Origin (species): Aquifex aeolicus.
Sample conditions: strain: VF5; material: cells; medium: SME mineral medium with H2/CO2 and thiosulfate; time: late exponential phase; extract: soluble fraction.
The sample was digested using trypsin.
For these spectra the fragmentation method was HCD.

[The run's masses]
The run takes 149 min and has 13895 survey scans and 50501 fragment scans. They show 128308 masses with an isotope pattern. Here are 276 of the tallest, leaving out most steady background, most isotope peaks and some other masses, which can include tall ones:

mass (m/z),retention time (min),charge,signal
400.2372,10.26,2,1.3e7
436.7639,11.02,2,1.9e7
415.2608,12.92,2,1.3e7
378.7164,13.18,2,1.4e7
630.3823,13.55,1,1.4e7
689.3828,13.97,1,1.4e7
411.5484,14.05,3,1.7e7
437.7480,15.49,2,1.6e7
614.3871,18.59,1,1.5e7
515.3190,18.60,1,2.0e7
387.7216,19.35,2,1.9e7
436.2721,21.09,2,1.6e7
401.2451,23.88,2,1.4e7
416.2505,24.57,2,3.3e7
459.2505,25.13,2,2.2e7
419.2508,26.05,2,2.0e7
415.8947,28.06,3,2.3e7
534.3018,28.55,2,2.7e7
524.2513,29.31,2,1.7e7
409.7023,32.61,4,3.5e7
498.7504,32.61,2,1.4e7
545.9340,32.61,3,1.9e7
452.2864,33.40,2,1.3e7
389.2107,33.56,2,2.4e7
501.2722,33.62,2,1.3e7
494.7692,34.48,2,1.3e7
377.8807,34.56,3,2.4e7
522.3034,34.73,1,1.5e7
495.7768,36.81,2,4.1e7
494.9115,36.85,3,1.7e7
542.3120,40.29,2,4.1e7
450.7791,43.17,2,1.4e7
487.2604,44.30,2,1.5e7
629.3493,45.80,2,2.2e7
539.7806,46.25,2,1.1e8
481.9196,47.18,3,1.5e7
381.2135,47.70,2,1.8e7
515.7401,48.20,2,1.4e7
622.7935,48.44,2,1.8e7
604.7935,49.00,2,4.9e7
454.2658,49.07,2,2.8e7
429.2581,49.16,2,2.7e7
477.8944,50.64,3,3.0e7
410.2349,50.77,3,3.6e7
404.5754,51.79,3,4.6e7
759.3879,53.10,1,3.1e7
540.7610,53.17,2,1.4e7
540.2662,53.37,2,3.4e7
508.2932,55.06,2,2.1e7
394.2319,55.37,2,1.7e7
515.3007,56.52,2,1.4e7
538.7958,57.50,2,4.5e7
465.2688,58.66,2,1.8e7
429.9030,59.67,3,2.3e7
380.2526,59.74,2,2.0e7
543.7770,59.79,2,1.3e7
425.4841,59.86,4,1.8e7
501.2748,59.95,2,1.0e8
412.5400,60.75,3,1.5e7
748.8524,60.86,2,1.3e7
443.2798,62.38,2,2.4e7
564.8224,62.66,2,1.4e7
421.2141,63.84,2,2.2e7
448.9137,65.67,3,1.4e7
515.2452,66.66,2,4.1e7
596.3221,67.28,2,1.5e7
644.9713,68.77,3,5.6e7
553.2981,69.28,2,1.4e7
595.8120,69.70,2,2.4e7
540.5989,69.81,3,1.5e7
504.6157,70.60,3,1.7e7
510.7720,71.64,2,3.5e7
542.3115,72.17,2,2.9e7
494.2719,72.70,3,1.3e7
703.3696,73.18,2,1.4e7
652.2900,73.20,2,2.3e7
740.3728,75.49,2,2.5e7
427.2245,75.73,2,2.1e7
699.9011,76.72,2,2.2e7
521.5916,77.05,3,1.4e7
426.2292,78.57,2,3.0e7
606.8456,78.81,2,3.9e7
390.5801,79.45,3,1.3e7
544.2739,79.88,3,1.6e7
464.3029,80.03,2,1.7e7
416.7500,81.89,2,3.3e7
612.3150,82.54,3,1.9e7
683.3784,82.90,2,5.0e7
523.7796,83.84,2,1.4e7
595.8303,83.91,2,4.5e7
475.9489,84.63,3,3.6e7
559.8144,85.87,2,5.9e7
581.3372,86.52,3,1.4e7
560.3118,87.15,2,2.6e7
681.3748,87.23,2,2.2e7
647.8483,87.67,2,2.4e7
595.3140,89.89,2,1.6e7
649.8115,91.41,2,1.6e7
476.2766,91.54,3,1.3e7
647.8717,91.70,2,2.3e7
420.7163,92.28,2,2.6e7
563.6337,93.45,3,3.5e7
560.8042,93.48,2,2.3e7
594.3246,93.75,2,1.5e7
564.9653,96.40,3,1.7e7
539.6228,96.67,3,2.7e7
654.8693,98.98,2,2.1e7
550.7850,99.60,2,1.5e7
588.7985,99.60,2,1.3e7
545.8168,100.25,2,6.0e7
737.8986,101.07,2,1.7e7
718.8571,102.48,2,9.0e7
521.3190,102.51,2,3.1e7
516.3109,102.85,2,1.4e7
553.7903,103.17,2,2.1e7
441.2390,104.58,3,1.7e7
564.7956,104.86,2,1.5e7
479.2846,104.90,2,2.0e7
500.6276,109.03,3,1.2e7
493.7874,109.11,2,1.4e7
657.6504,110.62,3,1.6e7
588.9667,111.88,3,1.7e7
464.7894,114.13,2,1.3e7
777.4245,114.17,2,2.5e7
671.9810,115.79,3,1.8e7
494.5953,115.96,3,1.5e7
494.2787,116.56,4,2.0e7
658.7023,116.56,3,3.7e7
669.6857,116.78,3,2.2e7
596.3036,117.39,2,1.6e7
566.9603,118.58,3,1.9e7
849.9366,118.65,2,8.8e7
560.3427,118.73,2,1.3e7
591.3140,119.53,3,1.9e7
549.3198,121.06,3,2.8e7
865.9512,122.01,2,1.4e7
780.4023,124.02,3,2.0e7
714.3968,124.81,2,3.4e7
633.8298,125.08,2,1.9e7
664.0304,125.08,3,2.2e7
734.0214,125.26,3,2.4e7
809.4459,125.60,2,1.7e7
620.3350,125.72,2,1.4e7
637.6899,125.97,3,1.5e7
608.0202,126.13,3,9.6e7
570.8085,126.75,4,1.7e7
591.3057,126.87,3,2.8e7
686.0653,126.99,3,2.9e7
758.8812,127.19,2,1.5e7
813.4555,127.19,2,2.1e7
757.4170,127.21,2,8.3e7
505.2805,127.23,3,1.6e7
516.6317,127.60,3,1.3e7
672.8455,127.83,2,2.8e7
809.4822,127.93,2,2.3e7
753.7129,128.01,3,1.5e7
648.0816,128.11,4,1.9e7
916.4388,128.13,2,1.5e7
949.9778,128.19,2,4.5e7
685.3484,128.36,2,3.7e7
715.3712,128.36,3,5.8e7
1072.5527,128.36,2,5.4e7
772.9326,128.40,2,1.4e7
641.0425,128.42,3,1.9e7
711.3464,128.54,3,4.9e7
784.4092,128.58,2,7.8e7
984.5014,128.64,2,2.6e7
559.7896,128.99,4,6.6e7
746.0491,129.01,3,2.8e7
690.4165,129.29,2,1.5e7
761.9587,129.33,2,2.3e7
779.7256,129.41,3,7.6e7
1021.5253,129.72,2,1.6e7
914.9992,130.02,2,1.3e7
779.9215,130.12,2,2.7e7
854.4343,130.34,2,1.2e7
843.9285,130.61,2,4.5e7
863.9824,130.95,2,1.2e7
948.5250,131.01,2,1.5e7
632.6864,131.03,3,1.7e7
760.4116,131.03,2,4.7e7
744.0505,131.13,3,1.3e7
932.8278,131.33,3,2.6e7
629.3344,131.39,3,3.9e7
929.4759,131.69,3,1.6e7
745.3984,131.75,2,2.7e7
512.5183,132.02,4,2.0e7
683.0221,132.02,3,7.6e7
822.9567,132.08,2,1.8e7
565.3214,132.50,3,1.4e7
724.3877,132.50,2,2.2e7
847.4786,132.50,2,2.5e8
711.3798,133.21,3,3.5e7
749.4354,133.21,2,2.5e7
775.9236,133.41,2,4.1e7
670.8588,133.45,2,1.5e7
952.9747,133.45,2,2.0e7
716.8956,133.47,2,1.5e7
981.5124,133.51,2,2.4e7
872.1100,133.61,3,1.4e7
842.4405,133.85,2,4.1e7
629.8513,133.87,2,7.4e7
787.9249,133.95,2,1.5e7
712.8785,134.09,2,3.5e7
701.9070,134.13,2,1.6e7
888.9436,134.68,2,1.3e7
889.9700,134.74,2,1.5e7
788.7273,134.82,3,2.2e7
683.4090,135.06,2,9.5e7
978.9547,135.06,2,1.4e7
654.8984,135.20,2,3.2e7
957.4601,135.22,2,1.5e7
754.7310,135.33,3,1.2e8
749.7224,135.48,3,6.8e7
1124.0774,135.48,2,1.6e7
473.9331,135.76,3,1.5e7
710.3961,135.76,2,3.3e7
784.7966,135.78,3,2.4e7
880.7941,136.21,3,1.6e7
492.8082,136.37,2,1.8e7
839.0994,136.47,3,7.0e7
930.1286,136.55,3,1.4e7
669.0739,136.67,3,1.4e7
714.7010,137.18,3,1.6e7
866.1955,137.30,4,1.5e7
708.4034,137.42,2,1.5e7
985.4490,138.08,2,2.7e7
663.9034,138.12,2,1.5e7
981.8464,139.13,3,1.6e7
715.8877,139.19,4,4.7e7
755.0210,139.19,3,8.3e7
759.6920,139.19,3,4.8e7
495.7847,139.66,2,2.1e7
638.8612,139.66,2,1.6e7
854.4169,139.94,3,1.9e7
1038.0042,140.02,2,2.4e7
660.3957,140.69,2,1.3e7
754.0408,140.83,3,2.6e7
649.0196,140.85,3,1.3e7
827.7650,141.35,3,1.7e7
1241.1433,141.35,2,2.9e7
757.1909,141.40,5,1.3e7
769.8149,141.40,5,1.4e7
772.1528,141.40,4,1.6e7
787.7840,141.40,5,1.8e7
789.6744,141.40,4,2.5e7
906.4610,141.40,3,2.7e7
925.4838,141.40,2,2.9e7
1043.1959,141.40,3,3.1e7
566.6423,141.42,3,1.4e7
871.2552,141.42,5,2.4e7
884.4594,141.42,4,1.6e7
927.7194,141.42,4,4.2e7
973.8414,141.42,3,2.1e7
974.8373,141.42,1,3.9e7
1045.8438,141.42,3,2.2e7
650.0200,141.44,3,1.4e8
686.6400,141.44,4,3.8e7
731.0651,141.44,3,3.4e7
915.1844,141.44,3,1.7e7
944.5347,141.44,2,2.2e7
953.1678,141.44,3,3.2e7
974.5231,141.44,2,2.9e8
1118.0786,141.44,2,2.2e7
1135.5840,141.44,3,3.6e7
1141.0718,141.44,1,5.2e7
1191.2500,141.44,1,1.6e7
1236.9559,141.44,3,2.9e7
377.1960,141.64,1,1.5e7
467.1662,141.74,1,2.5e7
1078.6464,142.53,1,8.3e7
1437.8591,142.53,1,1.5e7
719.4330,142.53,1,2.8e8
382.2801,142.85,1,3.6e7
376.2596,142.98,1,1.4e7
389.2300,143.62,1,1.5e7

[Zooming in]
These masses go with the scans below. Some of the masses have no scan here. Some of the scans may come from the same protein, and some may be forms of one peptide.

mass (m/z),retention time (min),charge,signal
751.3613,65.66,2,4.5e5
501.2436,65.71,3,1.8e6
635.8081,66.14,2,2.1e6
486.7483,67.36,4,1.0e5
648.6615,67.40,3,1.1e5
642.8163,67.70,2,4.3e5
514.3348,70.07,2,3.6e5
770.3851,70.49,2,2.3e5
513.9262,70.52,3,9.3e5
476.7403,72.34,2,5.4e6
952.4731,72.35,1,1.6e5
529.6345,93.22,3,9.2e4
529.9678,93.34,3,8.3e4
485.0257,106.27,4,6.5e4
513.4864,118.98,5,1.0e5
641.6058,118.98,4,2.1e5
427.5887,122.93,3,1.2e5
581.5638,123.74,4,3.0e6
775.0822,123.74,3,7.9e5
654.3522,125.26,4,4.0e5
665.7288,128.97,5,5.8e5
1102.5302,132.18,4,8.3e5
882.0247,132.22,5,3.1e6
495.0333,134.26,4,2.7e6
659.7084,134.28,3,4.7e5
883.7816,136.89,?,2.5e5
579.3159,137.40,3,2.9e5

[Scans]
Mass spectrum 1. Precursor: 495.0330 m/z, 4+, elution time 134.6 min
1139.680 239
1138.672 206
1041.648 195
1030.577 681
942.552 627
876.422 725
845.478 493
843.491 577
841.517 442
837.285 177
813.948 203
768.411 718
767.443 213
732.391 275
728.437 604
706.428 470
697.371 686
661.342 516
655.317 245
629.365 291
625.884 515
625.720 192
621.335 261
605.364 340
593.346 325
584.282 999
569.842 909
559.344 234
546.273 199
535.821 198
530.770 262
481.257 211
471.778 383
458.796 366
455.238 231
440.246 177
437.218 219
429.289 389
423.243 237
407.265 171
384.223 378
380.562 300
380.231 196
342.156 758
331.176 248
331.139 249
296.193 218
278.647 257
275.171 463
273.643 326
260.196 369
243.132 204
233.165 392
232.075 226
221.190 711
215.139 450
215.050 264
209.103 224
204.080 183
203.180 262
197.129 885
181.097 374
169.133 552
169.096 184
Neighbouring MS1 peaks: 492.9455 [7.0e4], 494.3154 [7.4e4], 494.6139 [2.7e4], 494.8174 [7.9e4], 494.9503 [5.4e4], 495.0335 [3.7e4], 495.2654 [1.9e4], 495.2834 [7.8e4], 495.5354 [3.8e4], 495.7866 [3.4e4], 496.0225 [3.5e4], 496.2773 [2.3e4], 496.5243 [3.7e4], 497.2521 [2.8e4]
Potential peptides:
1. FGHIELAAPVVHIWFLK, 0.99
Protein: DNA-directed RNA polymerase subunit beta' (rpoC, O67763)
Fragment ions:
260.20: y2
342.16: b3
380.23: y9+++
407.27: y3
455.24: b4
471.78: y7++
569.84: y9++
584.28: b5
593.35: y4
605.36: y10++
697.37: b6
706.43: y5
768.41: b7
843.49: y6
942.55: y7
1138.67: y9
1139.68: y9 isotope

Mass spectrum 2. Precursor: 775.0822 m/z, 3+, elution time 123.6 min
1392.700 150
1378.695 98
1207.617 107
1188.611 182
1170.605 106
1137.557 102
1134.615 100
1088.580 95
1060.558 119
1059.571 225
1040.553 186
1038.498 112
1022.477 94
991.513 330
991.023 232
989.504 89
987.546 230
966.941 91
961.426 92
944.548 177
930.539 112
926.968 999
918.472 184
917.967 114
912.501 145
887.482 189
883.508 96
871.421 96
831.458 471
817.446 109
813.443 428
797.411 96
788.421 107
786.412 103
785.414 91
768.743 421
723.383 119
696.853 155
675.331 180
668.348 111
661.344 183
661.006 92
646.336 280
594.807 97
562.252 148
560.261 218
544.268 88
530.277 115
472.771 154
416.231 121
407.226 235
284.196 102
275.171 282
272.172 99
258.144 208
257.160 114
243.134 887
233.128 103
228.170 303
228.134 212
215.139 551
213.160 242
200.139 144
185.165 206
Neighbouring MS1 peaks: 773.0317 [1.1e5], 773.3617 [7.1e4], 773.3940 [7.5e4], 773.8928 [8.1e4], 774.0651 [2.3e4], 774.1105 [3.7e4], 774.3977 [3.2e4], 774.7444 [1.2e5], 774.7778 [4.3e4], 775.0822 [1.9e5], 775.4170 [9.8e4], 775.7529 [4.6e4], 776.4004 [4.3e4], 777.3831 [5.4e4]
Potential peptides:
1. EIVKPYSIGFEDLGKEIEQK with an M+1 precursor, 0.99
Protein: DNA-directed RNA polymerase subunit beta' (rpoC, O67763)
Fragment ions:
185.17: internal IV-CO
213.16: internal IV
215.14: a2
228.17: internal VK
243.13: b2
257.16: y2-H2O
258.14: y2-NH3
275.17: y2
407.23: y7-H2O++
416.23: y7++
472.77: y8++
594.81: y10++
646.34: y5
668.35: y11++
696.85: y12++
768.74: precursor-H2O+++
813.44: y7-H2O
817.45: b7
831.46: y7
912.50: b8-H2O
917.97: y16-H2O++
918.47: y16-NH3++
926.97: y16++
930.54: b8
944.55: y8
987.55: b9
991.02: y17++
1040.55: y18++
1059.57: y9
1088.58: b19++
1134.62: b10
1170.61: y10-H2O
1188.61: y10
1378.70: b12
1392.70: y12

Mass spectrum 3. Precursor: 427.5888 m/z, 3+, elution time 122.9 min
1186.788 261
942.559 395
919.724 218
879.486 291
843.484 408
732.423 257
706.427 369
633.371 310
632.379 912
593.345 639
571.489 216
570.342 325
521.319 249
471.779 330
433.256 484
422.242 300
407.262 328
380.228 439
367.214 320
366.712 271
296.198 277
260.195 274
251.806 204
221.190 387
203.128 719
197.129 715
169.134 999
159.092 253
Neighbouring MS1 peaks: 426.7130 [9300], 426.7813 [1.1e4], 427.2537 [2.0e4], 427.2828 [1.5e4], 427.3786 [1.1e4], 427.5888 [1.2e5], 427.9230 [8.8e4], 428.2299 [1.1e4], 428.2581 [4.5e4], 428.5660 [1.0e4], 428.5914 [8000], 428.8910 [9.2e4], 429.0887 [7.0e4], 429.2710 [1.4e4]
Compared with scan 1, this peptide measures about 696.36 Da lighter. Recurring here: scan 1's y2, y3, y4, y5, y6, y7, y7++ and y9+++.
Potential peptides:
1. AAPVVHIWFLK, 0.99
Protein: DNA-directed RNA polymerase subunit beta' (rpoC, O67763)
Fragment ions:
159.09: Imm-W
260.20: y2
296.20: internal PVV
380.23: y9+++
407.26: y3
422.24: y6++
433.26: internal PVVH
471.78: y7++
521.32: y8++
593.35: y4
706.43: y5
843.48: y6
942.56: y7

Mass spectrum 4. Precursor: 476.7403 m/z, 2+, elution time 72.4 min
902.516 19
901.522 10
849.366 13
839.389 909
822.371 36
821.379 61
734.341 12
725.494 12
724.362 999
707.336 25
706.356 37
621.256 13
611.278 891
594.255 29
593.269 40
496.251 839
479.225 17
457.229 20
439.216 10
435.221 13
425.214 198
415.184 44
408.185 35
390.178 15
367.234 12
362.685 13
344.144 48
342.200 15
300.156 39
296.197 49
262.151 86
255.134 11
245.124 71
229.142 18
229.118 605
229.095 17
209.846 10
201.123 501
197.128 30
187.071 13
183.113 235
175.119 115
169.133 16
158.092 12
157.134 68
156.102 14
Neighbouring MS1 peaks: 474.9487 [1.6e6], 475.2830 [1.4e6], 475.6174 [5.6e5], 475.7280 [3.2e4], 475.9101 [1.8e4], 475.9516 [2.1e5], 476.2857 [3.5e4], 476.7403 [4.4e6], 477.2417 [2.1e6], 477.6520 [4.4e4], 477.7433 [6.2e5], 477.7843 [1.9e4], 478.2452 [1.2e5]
Potential peptides:
1. LDLDAYSR, 0.99
Protein: DNA-directed RNA polymerase subunit beta' (rpoC, O67763)
Fragment ions:
158.09: y1-NH3
175.12: y1
187.07: internal DA
201.12: a2
229.12: b2
245.12: y2-NH3
262.15: y2
300.16: internal LDA
342.20: b3
344.14: internal DLD
362.69: y6++
408.19: y3-NH3
415.18: internal DLDA
425.21: y3
439.22: b4-H2O
457.23: b4
479.23: y4-NH3
496.25: y4
593.27: y5-H2O
594.26: y5-NH3
611.28: y5
706.36: y6-H2O
707.34: y6-NH3
724.36: y6
821.38: y7-H2O
839.39: y7

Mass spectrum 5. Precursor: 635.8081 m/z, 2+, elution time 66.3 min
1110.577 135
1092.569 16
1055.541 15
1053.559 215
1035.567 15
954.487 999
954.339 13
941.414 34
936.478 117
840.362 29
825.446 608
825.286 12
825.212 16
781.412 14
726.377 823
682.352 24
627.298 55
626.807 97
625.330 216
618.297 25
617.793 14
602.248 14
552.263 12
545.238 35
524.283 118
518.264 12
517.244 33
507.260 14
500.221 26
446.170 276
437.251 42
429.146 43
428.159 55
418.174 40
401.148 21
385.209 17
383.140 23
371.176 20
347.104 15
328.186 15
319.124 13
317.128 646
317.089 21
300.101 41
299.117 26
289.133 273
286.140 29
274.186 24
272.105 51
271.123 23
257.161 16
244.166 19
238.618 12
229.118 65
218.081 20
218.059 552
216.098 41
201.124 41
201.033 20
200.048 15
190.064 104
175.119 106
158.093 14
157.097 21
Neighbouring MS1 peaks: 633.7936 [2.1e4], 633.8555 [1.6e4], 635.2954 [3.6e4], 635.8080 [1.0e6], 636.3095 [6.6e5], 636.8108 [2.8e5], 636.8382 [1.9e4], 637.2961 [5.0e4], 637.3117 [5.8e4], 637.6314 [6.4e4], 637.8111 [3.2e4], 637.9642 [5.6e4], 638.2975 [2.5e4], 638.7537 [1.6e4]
Potential peptides:
1. C[Carbamidomethyl]GVEVTTSYVR, 0.99
Protein: DNA-directed RNA polymerase subunit beta' (rpoC, O67763)
Fragment ions:
157.10: internal GV
158.09: y1-NH3
175.12: y1
190.06: a2
200.05: b2-H2O
201.12: internal VT
218.06: b2
229.12: internal VE
257.16: y2-NH3
274.19: y2
286.14: internal GVE
289.13: a3
299.12: b3-H2O
317.13: b3
328.19: internal VEV
385.21: internal GVEV
418.17: a4
428.16: b4-H2O
437.25: y3
446.17: b4
507.26: y4-NH3
517.24: a5
524.28: y4
545.24: b5
625.33: y5
626.81: precursor-H2O++
627.30: precursor-NH3++
726.38: y6
825.45: y7
936.48: y8-H2O
954.49: y8
1053.56: y9
1092.57: y10-H2O
1110.58: y10

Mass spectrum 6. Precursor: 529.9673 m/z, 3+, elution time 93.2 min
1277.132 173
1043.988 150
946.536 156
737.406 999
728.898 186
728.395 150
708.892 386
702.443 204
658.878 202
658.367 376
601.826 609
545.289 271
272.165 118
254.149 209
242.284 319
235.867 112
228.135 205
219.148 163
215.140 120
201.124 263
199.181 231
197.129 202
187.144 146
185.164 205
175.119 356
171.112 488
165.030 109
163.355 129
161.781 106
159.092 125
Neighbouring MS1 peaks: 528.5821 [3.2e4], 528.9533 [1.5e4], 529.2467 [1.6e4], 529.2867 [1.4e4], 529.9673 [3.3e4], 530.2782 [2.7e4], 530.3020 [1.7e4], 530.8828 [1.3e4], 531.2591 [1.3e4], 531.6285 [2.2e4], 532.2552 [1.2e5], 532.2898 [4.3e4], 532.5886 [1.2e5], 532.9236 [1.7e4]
Potential peptides:
1. IGTLLNLTSRDVER with an M+1 precursor, 0.90
Protein: DNA-directed RNA polymerase subunit beta' (rpoC, O67763)
Fragment ions:
171.11: b2
175.12: y1
187.14: internal TL-CO
197.13: internal TL-H2O
215.14: internal TL
228.14: internal LN
254.15: b3-H2O
272.17: b3
545.29: y9++
601.83: y10++
658.37: y11++
708.89: y12++
728.40: y13-H2O++
728.90: y13-NH3++
737.41: y13++

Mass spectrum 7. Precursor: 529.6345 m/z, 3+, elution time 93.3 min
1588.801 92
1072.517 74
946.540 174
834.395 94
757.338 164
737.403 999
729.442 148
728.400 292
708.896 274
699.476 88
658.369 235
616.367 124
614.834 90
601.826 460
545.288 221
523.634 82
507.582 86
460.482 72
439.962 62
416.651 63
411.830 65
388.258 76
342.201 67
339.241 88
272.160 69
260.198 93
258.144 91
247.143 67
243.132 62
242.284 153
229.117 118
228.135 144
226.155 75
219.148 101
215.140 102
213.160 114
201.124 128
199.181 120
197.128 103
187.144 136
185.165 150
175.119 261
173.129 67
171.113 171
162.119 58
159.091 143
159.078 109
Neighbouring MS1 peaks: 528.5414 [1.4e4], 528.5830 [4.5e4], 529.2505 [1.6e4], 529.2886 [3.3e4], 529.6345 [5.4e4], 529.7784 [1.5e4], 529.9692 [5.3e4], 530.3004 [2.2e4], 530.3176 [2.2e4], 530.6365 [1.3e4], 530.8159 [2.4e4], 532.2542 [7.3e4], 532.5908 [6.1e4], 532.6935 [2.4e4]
Potential peptides:
1. IGTLLNLTSRDVER, 0.90
Protein: DNA-directed RNA polymerase subunit beta' (rpoC, O67763)
Fragment ions:
159.08: internal GT
171.11: b2
175.12: y1
187.14: internal TL-CO
197.13: internal TL-H2O
201.12: internal VE-CO
215.14: internal TL
228.14: internal LN
229.12: internal VE
272.16: b3
523.63: precursor-H2O+++
545.29: y9++
601.83: y10++
658.37: y11++
708.90: y12++
728.40: y13-H2O++
737.40: y13++

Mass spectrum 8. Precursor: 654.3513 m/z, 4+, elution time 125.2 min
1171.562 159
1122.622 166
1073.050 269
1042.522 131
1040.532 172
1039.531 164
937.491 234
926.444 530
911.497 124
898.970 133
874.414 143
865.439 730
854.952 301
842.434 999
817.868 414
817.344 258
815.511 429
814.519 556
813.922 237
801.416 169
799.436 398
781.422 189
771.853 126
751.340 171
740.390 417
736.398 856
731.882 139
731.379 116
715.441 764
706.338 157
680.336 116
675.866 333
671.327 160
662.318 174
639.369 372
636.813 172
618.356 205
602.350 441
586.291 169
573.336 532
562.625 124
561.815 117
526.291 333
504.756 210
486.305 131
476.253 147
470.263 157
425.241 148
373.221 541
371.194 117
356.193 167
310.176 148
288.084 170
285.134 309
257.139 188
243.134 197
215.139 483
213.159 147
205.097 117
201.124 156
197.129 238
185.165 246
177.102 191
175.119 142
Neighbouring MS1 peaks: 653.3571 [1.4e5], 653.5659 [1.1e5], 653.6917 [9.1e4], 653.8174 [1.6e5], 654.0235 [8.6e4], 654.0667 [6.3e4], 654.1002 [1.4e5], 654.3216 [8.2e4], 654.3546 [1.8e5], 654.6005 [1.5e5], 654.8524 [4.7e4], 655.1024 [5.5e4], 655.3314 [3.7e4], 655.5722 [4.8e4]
Potential peptides:
1. EIVKPYSIGFEDLGKEIEQKYK with an M+1 precursor, 0.90
Protein: DNA-directed RNA polymerase subunit beta' (rpoC, O67763)
Fragment ions:
215.14: a2
243.13: b2
310.18: y2
371.19: internal IEQ
476.25: internal KPYS
561.82: y9++
618.36: y10++
675.87: y11++
731.38: y12-H2O++
731.88: y12-NH3++
740.39: y12++
799.44: b7-H2O
813.92: y13++
842.43: y14++
898.97: y15++
937.49: y7
1122.62: y9

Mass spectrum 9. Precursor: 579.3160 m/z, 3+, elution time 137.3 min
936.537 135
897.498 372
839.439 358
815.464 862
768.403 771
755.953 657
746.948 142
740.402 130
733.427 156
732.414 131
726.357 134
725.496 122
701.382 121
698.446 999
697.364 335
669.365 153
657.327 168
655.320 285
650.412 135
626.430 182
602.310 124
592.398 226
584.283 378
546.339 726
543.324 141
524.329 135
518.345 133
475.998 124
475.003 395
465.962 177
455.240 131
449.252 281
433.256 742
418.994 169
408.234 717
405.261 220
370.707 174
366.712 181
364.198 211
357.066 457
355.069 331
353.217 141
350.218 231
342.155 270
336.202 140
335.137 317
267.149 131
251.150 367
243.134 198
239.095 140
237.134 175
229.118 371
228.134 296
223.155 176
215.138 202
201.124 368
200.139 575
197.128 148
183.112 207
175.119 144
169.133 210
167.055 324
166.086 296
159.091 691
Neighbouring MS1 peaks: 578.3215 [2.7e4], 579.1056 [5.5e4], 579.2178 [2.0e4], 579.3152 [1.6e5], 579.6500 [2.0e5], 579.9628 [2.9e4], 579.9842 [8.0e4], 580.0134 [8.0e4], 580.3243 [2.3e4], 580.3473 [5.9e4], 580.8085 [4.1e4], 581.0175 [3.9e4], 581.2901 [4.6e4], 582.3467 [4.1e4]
Compared with scan 1, the neutral mass is about 241.18 Da lighter. Shared peaks include that scan's b3, b4, b5, b6 and b7. Shifted by that mass, divided by the ion's charge: that scan's y3 to 166.09 (y1 here), y6 to 602.31 (y4 here), y7 to 701.38 (y5 here), y9 to 897.50 (y7 here), y9++ to 449.25 (y7++ here).
Potential peptides:
1. FGHIELAAPVVHIWF, 0.99
Protein: DNA-directed RNA polymerase subunit beta' (rpoC, O67763)
Fragment ions:
159.09: Imm-W
166.09: y1
336.20: internal VVH
342.16: b3
350.22: internal VHI
353.22: internal LAAP
433.26: internal PVVH
449.25: y7++
455.24: b4
546.34: internal PVVHI
584.28: b5
602.31: y4
697.36: b6
701.38: y5
732.41: internal PVVHIW
768.40: b7
839.44: b8
897.50: y7

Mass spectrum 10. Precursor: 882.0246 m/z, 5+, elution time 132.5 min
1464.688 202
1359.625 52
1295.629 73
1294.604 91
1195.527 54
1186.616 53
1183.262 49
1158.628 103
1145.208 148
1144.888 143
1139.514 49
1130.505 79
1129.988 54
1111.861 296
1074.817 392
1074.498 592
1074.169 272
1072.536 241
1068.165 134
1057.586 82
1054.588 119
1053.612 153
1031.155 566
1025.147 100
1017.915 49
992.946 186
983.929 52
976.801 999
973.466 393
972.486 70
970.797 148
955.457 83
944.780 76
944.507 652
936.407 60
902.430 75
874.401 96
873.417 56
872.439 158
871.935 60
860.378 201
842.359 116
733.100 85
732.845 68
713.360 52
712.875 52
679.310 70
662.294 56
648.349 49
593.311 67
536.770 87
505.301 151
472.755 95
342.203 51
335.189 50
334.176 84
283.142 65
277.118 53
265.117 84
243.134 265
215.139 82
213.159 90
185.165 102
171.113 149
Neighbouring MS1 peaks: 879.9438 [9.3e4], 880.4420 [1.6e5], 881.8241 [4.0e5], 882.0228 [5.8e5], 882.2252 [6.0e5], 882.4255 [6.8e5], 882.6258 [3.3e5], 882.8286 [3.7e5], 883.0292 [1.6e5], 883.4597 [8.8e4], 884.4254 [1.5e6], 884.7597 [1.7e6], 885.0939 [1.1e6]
Potential peptides:
1. VAYFESYLVIEYPNEEEEEKFEKDEHTIPLNDGISTK with an M+1 precursor, 0.90
Protein: DNA-directed RNA polymerase subunit beta' (rpoC, O67763)
Fragment ions:
171.11: b2
185.17: internal LV-CO
213.16: internal LV
215.14: internal TI
243.13: internal IE
277.12: internal FE
334.18: b3
335.19: y3
342.20: internal VIE
472.76: y9++
505.30: y5
648.35: y12++
679.31: b6-H2O
712.88: y13++
842.36: b7-H2O
860.38: b7
944.51: y9
955.46: b8-H2O
972.49: y17++
973.47: b8
976.80: y25+++
1031.16: y26+++
1057.59: y10
1072.54: b9
1074.17: y27+++
1074.50: y27+++ isotope
1111.86: y28+++
1144.89: y29+++
1158.63: y11
1294.60: y22++
1464.69: y25++

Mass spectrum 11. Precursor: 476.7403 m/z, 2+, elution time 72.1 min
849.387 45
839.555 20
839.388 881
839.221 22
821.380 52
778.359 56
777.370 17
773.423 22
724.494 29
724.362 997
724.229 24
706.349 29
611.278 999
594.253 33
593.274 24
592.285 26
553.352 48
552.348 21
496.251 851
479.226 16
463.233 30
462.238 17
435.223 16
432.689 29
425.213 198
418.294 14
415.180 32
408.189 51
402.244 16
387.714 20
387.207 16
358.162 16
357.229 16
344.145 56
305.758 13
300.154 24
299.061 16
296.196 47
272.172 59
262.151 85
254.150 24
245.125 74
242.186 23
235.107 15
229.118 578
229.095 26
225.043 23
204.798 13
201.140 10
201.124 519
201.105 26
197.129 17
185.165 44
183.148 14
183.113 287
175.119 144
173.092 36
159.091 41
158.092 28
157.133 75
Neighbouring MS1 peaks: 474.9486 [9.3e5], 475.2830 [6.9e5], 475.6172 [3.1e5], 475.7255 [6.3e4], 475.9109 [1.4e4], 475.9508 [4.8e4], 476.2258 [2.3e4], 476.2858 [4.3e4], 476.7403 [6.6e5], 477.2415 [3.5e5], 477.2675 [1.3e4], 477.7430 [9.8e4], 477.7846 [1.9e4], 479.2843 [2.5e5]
Same precursor as scan 4 and at about the same time. The peaks in common include that scan's b2, y1, y2, y3, y4, y5, y6 and y7.
Potential peptides:
1. LDLDAYSR, 0.99
Protein: DNA-directed RNA polymerase subunit beta' (rpoC, O67763)
Fragment ions:
158.09: y1-NH3
175.12: y1
201.12: a2
229.12: b2
235.11: internal AY
245.13: y2-NH3
262.15: y2
300.15: internal LDA
344.15: internal DLD
408.19: y3-NH3
415.18: internal DLDA
425.21: y3
479.23: y4-NH3
496.25: y4
594.25: y5-NH3
611.28: y5
706.35: y6-H2O
724.36: y6
778.36: b7
821.38: y7-H2O
839.39: y7

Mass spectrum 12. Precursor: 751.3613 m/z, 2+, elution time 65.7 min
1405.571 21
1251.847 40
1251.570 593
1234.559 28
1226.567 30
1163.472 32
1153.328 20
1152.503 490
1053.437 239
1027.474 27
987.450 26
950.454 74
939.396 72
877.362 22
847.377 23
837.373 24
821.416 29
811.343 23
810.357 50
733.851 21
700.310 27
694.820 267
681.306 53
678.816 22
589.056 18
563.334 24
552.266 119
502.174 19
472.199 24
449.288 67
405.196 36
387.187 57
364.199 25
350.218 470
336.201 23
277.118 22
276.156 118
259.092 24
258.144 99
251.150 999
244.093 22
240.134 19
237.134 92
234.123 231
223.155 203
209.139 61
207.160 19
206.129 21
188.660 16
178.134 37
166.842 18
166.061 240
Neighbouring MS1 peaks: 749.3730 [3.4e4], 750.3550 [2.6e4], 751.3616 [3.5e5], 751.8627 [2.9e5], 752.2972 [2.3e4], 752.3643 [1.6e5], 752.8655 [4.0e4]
Potential peptides:
1. LHVVNEEEFEEK, 0.99
Protein: DNA-directed RNA polymerase subunit beta' (rpoC, O67763)
Fragment ions:
209.14: internal HV-CO
223.16: a2
237.13: internal HV
244.09: internal NE
251.15: b2
258.14: y2-H2O
259.09: internal EE
276.16: y2
277.12: internal EF
336.20: internal HVV
350.22: b3
387.19: y3-H2O
405.20: y3
449.29: b4
502.17: internal NEEE
552.27: y4
563.33: b5
681.31: y5
694.82: y11++
810.36: y6
821.42: b7
939.40: y7
950.45: b8
1053.44: y8
1152.50: y9
1226.57: b10
1234.56: y10-NH3
1251.57: y10

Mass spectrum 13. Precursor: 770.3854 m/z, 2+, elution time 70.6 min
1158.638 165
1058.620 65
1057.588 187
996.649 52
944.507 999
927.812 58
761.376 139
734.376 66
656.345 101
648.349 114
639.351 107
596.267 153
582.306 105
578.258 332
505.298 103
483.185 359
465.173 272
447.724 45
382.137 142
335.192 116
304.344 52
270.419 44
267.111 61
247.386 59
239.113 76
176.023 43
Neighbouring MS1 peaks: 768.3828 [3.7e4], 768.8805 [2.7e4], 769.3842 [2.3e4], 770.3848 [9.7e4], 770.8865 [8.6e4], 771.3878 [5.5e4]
Potential peptides:
1. DEHTIPLNDGISTK, 0.99
Protein: DNA-directed RNA polymerase subunit beta' (rpoC, O67763)
Fragment ions:
239.11: internal HT
267.11: internal EH
335.19: y3
382.14: b3
465.17: b4-H2O
483.19: b4
505.30: y5
578.26: b5-H2O
596.27: b5
639.35: y12-H2O++
648.35: y12++
734.38: y7
761.38: precursor-H2O++
944.51: y9
1057.59: y10
1158.64: y11

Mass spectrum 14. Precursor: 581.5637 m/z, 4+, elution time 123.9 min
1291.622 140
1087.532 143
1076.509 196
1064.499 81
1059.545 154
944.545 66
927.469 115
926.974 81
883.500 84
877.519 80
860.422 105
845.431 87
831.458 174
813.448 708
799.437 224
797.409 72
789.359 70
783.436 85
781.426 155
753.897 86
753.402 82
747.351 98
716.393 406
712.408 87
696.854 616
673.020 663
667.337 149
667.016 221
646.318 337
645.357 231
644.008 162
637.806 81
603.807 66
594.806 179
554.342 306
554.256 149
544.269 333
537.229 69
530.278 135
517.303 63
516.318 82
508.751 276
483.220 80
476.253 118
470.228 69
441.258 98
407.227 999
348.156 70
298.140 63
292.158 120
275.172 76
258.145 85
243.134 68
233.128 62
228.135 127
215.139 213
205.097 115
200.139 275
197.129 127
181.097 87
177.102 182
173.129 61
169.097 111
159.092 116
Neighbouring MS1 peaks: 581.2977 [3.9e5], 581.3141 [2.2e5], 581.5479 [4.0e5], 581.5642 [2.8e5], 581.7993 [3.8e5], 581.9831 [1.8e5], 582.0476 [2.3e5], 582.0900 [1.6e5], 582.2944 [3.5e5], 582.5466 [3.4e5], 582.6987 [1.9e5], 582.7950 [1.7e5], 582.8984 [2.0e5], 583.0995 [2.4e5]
Potential peptides:
1. EIVKPYSIGFEDLGKEIEQK with an M+1 precursor, 0.99
Protein: DNA-directed RNA polymerase subunit beta' (rpoC, O67763)
Fragment ions:
215.14: a2
243.13: b2
258.15: y2-NH3
275.17: y2
348.16: internal PYS
407.23: y7-H2O++
476.25: internal KPYS
517.30: y4
594.81: y10++
696.85: y12++
712.41: b6-H2O
753.40: y13++
799.44: b7-H2O
813.45: y7-H2O
831.46: y7
926.97: y16++
927.47: y16++ isotope
944.55: y8

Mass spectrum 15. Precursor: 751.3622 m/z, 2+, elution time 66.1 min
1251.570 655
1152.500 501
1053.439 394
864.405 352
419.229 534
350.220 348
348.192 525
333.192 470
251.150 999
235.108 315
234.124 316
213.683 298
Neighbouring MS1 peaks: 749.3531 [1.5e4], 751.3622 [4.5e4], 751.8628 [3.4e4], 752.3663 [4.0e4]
The same precursor as scan 12 and at about the same time. Recurring here: that scan's b2, b3, y8, y9 and y10.
Potential peptides:
1. LHVVNEEEFEEK, 0.90
Protein: DNA-directed RNA polymerase subunit beta' (rpoC, O67763)
Fragment ions:
251.15: b2
350.22: b3
1053.44: y8
1152.50: y9
1251.57: y10

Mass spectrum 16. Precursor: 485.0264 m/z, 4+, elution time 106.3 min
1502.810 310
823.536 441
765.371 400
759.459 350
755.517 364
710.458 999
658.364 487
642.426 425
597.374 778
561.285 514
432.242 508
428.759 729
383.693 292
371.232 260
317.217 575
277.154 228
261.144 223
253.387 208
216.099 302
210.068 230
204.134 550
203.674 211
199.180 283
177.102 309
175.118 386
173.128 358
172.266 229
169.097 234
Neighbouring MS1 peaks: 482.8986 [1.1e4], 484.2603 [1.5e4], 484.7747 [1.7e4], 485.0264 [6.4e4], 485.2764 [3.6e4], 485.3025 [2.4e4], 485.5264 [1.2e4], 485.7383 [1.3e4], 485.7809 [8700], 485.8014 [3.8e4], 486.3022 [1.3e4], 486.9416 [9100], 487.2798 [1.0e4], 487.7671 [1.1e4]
Potential peptides:
1. LKEIVKPYSIGFEDLGK with an M+1 precursor, 0.90
Protein: DNA-directed RNA polymerase subunit beta' (rpoC, O67763)
Fragment ions:
204.13: y2
317.22: y3
371.23: b3
432.24: y4
561.29: y5
765.37: y7

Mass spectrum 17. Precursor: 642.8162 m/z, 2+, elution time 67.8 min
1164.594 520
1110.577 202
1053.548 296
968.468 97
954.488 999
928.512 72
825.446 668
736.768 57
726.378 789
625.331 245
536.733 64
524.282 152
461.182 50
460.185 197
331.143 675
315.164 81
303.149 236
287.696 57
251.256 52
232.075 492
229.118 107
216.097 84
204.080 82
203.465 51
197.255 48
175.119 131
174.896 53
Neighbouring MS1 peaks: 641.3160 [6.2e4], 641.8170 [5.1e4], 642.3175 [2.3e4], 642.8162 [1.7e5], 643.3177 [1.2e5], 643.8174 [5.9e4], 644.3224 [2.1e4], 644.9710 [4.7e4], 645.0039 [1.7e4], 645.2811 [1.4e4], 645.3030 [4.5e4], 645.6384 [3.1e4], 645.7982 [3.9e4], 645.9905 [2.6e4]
Against scan 5, the neutral mass is about 14.02 Da heavier. Recurring here: scan 5's y1, y4, y5, y6, y7, y8, y9 and y10. Moved by the same mass: that scan's b2 to 232.08, b3 to 331.14, b4 to 460.19.
Potential peptides:
1. C[Propionamide]GVEVTTSYVR, 0.90
Protein: DNA-directed RNA polymerase subunit beta' (rpoC, O67763)
Fragment ions:
175.12: y1
204.08: a2
229.12: internal VE
232.08: b2
303.15: a3
331.14: b3
460.19: b4
524.28: y4
625.33: y5
726.38: y6
825.45: y7
954.49: y8
1053.55: y9
1110.58: y10

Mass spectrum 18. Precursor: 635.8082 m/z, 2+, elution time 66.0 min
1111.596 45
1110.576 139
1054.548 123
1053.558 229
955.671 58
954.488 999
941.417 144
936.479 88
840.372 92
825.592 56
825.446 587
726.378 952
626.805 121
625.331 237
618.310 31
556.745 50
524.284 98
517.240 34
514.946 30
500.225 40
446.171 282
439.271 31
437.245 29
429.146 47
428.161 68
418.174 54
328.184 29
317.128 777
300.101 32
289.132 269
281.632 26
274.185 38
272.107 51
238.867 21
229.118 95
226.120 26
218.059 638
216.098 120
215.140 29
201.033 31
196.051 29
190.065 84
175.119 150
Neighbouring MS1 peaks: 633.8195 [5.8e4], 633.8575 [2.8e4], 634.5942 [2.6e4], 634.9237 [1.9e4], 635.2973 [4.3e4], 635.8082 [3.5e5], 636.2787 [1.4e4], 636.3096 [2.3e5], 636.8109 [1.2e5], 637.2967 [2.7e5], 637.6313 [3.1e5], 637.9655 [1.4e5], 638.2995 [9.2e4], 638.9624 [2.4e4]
Same precursor as scan 5 and at about the same time. Recurring here: scan 5's y2, y4, y5, y6, y7, y8, y9 and y10.
Potential peptides:
1. C[Carbamidomethyl]GVEVTTSYVR, 0.99
Protein: DNA-directed RNA polymerase subunit beta' (rpoC, O67763)
Fragment ions:
175.12: y1
190.07: a2
218.06: b2
229.12: internal VE
274.19: y2
289.13: a3
317.13: b3
328.18: internal VEV
418.17: a4
428.16: b4-H2O
446.17: b4
524.28: y4
625.33: y5
626.81: precursor-H2O++
726.38: y6
825.45: y7
936.48: y8-H2O
954.49: y8
1053.56: y9
1110.58: y10

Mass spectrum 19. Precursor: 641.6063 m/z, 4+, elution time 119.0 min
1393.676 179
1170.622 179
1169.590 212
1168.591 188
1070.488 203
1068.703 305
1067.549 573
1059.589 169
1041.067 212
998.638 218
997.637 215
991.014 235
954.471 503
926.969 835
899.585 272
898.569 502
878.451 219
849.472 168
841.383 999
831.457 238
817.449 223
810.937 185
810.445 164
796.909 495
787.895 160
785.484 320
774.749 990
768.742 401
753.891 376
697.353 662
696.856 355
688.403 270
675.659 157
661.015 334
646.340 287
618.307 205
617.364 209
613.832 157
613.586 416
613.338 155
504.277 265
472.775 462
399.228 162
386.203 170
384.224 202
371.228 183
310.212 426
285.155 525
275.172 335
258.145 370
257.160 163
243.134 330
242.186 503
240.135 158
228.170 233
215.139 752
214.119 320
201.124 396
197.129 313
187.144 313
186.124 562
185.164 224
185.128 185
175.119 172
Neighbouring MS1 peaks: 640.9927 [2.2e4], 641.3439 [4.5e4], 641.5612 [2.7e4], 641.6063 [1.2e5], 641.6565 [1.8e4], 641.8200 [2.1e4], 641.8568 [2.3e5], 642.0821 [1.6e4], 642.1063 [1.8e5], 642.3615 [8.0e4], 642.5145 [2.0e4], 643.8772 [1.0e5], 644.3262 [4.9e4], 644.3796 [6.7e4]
Potential peptides:
1. LKEIVKPYSIGFEDLGKEIEQK, 0.99
Protein: DNA-directed RNA polymerase subunit beta' (rpoC, O67763)
Fragment ions:
242.19: b2
257.16: y2-H2O
258.15: y2-NH3
275.17: y2
371.23: b3
386.20: y3-H2O
472.78: y8++
613.34: y21++++
613.59: y21++++ isotope
613.83: y21++++ 2nd isotope
618.31: y16+++
646.34: y5
661.02: y17+++
688.40: b12++
696.86: y12++
774.75: y20+++
796.91: y14++
810.45: b14++
817.45: y21+++
831.46: y7
878.45: y15++
926.97: y16++
991.01: y17++

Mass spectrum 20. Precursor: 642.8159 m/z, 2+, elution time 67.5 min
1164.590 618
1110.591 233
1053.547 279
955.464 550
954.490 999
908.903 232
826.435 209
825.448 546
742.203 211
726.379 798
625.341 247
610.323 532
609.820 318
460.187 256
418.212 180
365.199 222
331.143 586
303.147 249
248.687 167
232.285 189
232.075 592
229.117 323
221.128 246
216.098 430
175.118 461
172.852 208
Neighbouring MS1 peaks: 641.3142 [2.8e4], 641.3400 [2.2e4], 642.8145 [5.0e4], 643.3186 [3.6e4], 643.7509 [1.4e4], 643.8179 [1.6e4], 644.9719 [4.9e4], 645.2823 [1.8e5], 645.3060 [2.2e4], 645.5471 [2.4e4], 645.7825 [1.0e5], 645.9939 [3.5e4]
Same precursor as scan 17 and at about the same time. Recurring here: scan 17's b4, y1, y5, y6, y7, y8, y9 and y10.
Potential peptides:
1. C[Propionamide]GVEVTTSYVR, 0.90
Protein: DNA-directed RNA polymerase subunit beta' (rpoC, O67763)
Fragment ions:
175.12: y1
229.12: internal VE
232.08: b2
303.15: a3
331.14: b3
460.19: b4
625.34: y5
726.38: y6
825.45: y7
954.49: y8
1053.55: y9
1110.59: y10

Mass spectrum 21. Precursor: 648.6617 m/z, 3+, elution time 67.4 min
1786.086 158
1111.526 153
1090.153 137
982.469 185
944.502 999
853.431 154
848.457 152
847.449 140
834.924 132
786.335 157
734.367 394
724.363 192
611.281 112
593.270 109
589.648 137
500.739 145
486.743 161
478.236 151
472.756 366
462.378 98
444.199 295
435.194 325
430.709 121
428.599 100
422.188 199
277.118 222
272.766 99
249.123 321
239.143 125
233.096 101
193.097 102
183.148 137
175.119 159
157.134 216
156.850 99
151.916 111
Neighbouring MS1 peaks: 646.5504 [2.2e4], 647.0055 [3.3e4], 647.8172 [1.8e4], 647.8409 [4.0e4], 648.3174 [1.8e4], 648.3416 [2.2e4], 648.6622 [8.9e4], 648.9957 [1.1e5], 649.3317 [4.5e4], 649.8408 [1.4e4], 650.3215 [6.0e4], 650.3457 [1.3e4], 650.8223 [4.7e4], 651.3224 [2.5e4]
Compared with scan 13, the neutral mass is about 404.21 Da heavier. The peaks in common include scan 13's y7 and y9. Moved by the same mass: scan 13's b3 to 786.34 (b6 here).
Potential peptides:
1. FEKDEHTIPLNDGISTK, 0.90
Protein: DNA-directed RNA polymerase subunit beta' (rpoC, O67763)
Fragment ions:
249.12: a2
277.12: b2
435.19: b7-H2O++
444.20: b7++
472.76: y9++
500.74: b8++
734.37: y7
786.34: b6
847.45: y8
848.46: y8 isotope
944.50: y9
982.47: b8-H2O

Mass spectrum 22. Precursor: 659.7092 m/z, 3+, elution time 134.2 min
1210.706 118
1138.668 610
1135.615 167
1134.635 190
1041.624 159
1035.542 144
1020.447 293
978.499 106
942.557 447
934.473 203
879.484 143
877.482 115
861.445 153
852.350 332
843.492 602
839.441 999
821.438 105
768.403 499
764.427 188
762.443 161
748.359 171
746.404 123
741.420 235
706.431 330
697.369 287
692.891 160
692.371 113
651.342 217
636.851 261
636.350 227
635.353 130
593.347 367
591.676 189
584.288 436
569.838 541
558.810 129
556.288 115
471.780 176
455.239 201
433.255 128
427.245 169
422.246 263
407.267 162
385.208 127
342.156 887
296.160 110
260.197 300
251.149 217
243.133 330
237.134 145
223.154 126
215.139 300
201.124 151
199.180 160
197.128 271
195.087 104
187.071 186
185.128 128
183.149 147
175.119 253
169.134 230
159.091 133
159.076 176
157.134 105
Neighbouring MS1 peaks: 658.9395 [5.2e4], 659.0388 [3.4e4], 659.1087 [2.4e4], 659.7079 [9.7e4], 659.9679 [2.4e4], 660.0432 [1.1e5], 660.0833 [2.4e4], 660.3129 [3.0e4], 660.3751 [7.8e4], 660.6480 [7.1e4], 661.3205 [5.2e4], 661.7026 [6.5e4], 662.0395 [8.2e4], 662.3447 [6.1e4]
Same neutral mass as scan 1, at another charge and at about the same time. Recurring here: that scan's y3, y4, y5, y6, y7, y7++, y9 and y9++.
Potential peptides:
1. FGHIELAAPVVHIWFLK, 0.99
Protein: DNA-directed RNA polymerase subunit beta' (rpoC, O67763)
Fragment ions:
157.13: internal LA-CO
159.09: Imm-W
169.13: internal PV-CO
185.13: internal LA
195.09: internal GH
197.13: internal PV
215.14: internal IE-CO
223.15: internal HI-CO
237.13: internal VH
243.13: internal IE
251.15: internal HI
260.20: y2
342.16: b3
385.21: internal ELAA
407.27: y3
422.25: y6++
427.25: a4
433.26: internal PVVH
455.24: b4
471.78: y7++
556.29: a5
558.81: b11-H2O++
569.84: y9++
584.29: b5
591.68: y15+++
593.35: y4
636.35: b12++
636.85: b12++ isotope
692.89: b13++
697.37: b6
706.43: y5
768.40: b7
821.44: b8-H2O
839.44: b8
843.49: y6
942.56: y7
1035.54: b10
1041.62: y8
1134.64: b11
1138.67: y9

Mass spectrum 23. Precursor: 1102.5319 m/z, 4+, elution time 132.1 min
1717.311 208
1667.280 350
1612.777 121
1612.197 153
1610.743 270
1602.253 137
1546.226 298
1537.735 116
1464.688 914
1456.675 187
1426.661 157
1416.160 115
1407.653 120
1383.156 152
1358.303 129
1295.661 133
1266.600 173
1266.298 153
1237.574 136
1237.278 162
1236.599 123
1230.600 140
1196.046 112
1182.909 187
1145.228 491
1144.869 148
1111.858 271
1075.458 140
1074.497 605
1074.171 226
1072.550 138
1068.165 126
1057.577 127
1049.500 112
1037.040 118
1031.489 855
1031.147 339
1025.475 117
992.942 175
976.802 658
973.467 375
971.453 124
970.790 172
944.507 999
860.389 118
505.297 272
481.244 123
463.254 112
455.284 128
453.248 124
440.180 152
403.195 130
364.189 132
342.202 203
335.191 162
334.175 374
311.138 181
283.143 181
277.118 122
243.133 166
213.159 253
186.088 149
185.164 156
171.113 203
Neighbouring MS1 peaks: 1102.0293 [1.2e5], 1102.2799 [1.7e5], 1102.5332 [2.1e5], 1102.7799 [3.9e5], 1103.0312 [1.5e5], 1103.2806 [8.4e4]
Potential peptides:
1. VAYFESYLVIEYPNEEEEEKFEKDEHTIPLNDGISTK with an M+2 precursor, 0.90
Protein: DNA-directed RNA polymerase subunit beta' (rpoC, O67763)
Fragment ions:
171.11: b2
185.16: internal LV-CO
213.16: internal LV
243.13: internal IE
277.12: internal FE
283.14: internal YF-CO
311.14: internal YF
334.18: b3
335.19: y3
342.20: internal VIE
364.19: internal SYL
440.18: internal YFE
453.25: a4
455.28: internal LVIE
463.25: internal SYLV
481.24: b4
505.30: y5
860.39: b7
944.51: y9
973.47: b8
976.80: y25+++
1031.15: y26+++
1031.49: y26+++ isotope
1057.58: y10
1074.17: y27+++
1074.50: y27+++ isotope
1111.86: y28+++
1144.87: y29+++
1407.65: y24-NH3++
1416.16: y24++
1464.69: y25++
1546.23: y26++
1610.74: y27++
1667.28: y28++

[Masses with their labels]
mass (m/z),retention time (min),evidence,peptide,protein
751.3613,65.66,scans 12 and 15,LHVVNEEEFEEK,rpoC
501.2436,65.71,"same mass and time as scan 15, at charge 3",LHVVNEEEFEEK,rpoC
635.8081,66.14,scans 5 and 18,C[Carbamidomethyl]GVEVTTSYVR,rpoC
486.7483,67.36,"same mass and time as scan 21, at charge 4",FEKDEHTIPLNDGISTK,rpoC
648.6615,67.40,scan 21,FEKDEHTIPLNDGISTK,rpoC
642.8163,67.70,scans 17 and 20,C[Propionamide]GVEVTTSYVR,rpoC
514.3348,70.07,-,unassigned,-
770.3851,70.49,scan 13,DEHTIPLNDGISTK,rpoC
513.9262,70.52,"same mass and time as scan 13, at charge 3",DEHTIPLNDGISTK,rpoC
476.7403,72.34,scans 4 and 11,LDLDAYSR,rpoC
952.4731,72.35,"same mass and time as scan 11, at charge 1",LDLDAYSR,rpoC
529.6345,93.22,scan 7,IGTLLNLTSRDVER,rpoC
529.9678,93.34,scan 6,IGTLLNLTSRDVER with an M+1 precursor,rpoC
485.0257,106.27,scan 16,LKEIVKPYSIGFEDLGK with an M+1 precursor,rpoC
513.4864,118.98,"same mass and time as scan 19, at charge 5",LKEIVKPYSIGFEDLGKEIEQK,rpoC
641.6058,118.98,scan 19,LKEIVKPYSIGFEDLGKEIEQK,rpoC
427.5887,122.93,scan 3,AAPVVHIWFLK,rpoC
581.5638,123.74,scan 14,EIVKPYSIGFEDLGKEIEQK with an M+1 precursor,rpoC
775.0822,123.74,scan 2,EIVKPYSIGFEDLGKEIEQK with an M+1 precursor,rpoC
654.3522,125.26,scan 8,EIVKPYSIGFEDLGKEIEQKYK with an M+1 precursor,rpoC
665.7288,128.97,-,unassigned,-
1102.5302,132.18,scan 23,VAYFESYLVIEYPNEEEEEKFEKDEHTIPLNDGISTK with an M+2 precursor,rpoC
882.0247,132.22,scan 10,VAYFESYLVIEYPNEEEEEKFEKDEHTIPLNDGISTK with an M+1 precursor,rpoC
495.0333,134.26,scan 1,FGHIELAAPVVHIWFLK,rpoC
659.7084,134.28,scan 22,FGHIELAAPVVHIWFLK,rpoC
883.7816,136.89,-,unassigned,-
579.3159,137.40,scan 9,FGHIELAAPVVHIWF,rpoC

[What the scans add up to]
- Scans 1, 2, 3, 4, 5, 6, 7, 8, 9, 10, 11, 12, 13, 14, 15, 16, 17, 18, 19, 20, 21, 22 and 23: 14 peptides of DNA-directed RNA polymerase subunit beta' (rpoC, O67763). These scans cover residues 82-92, 96-112, 118-168, 172-183, 208-215 and 217-240 of its 1574 residues.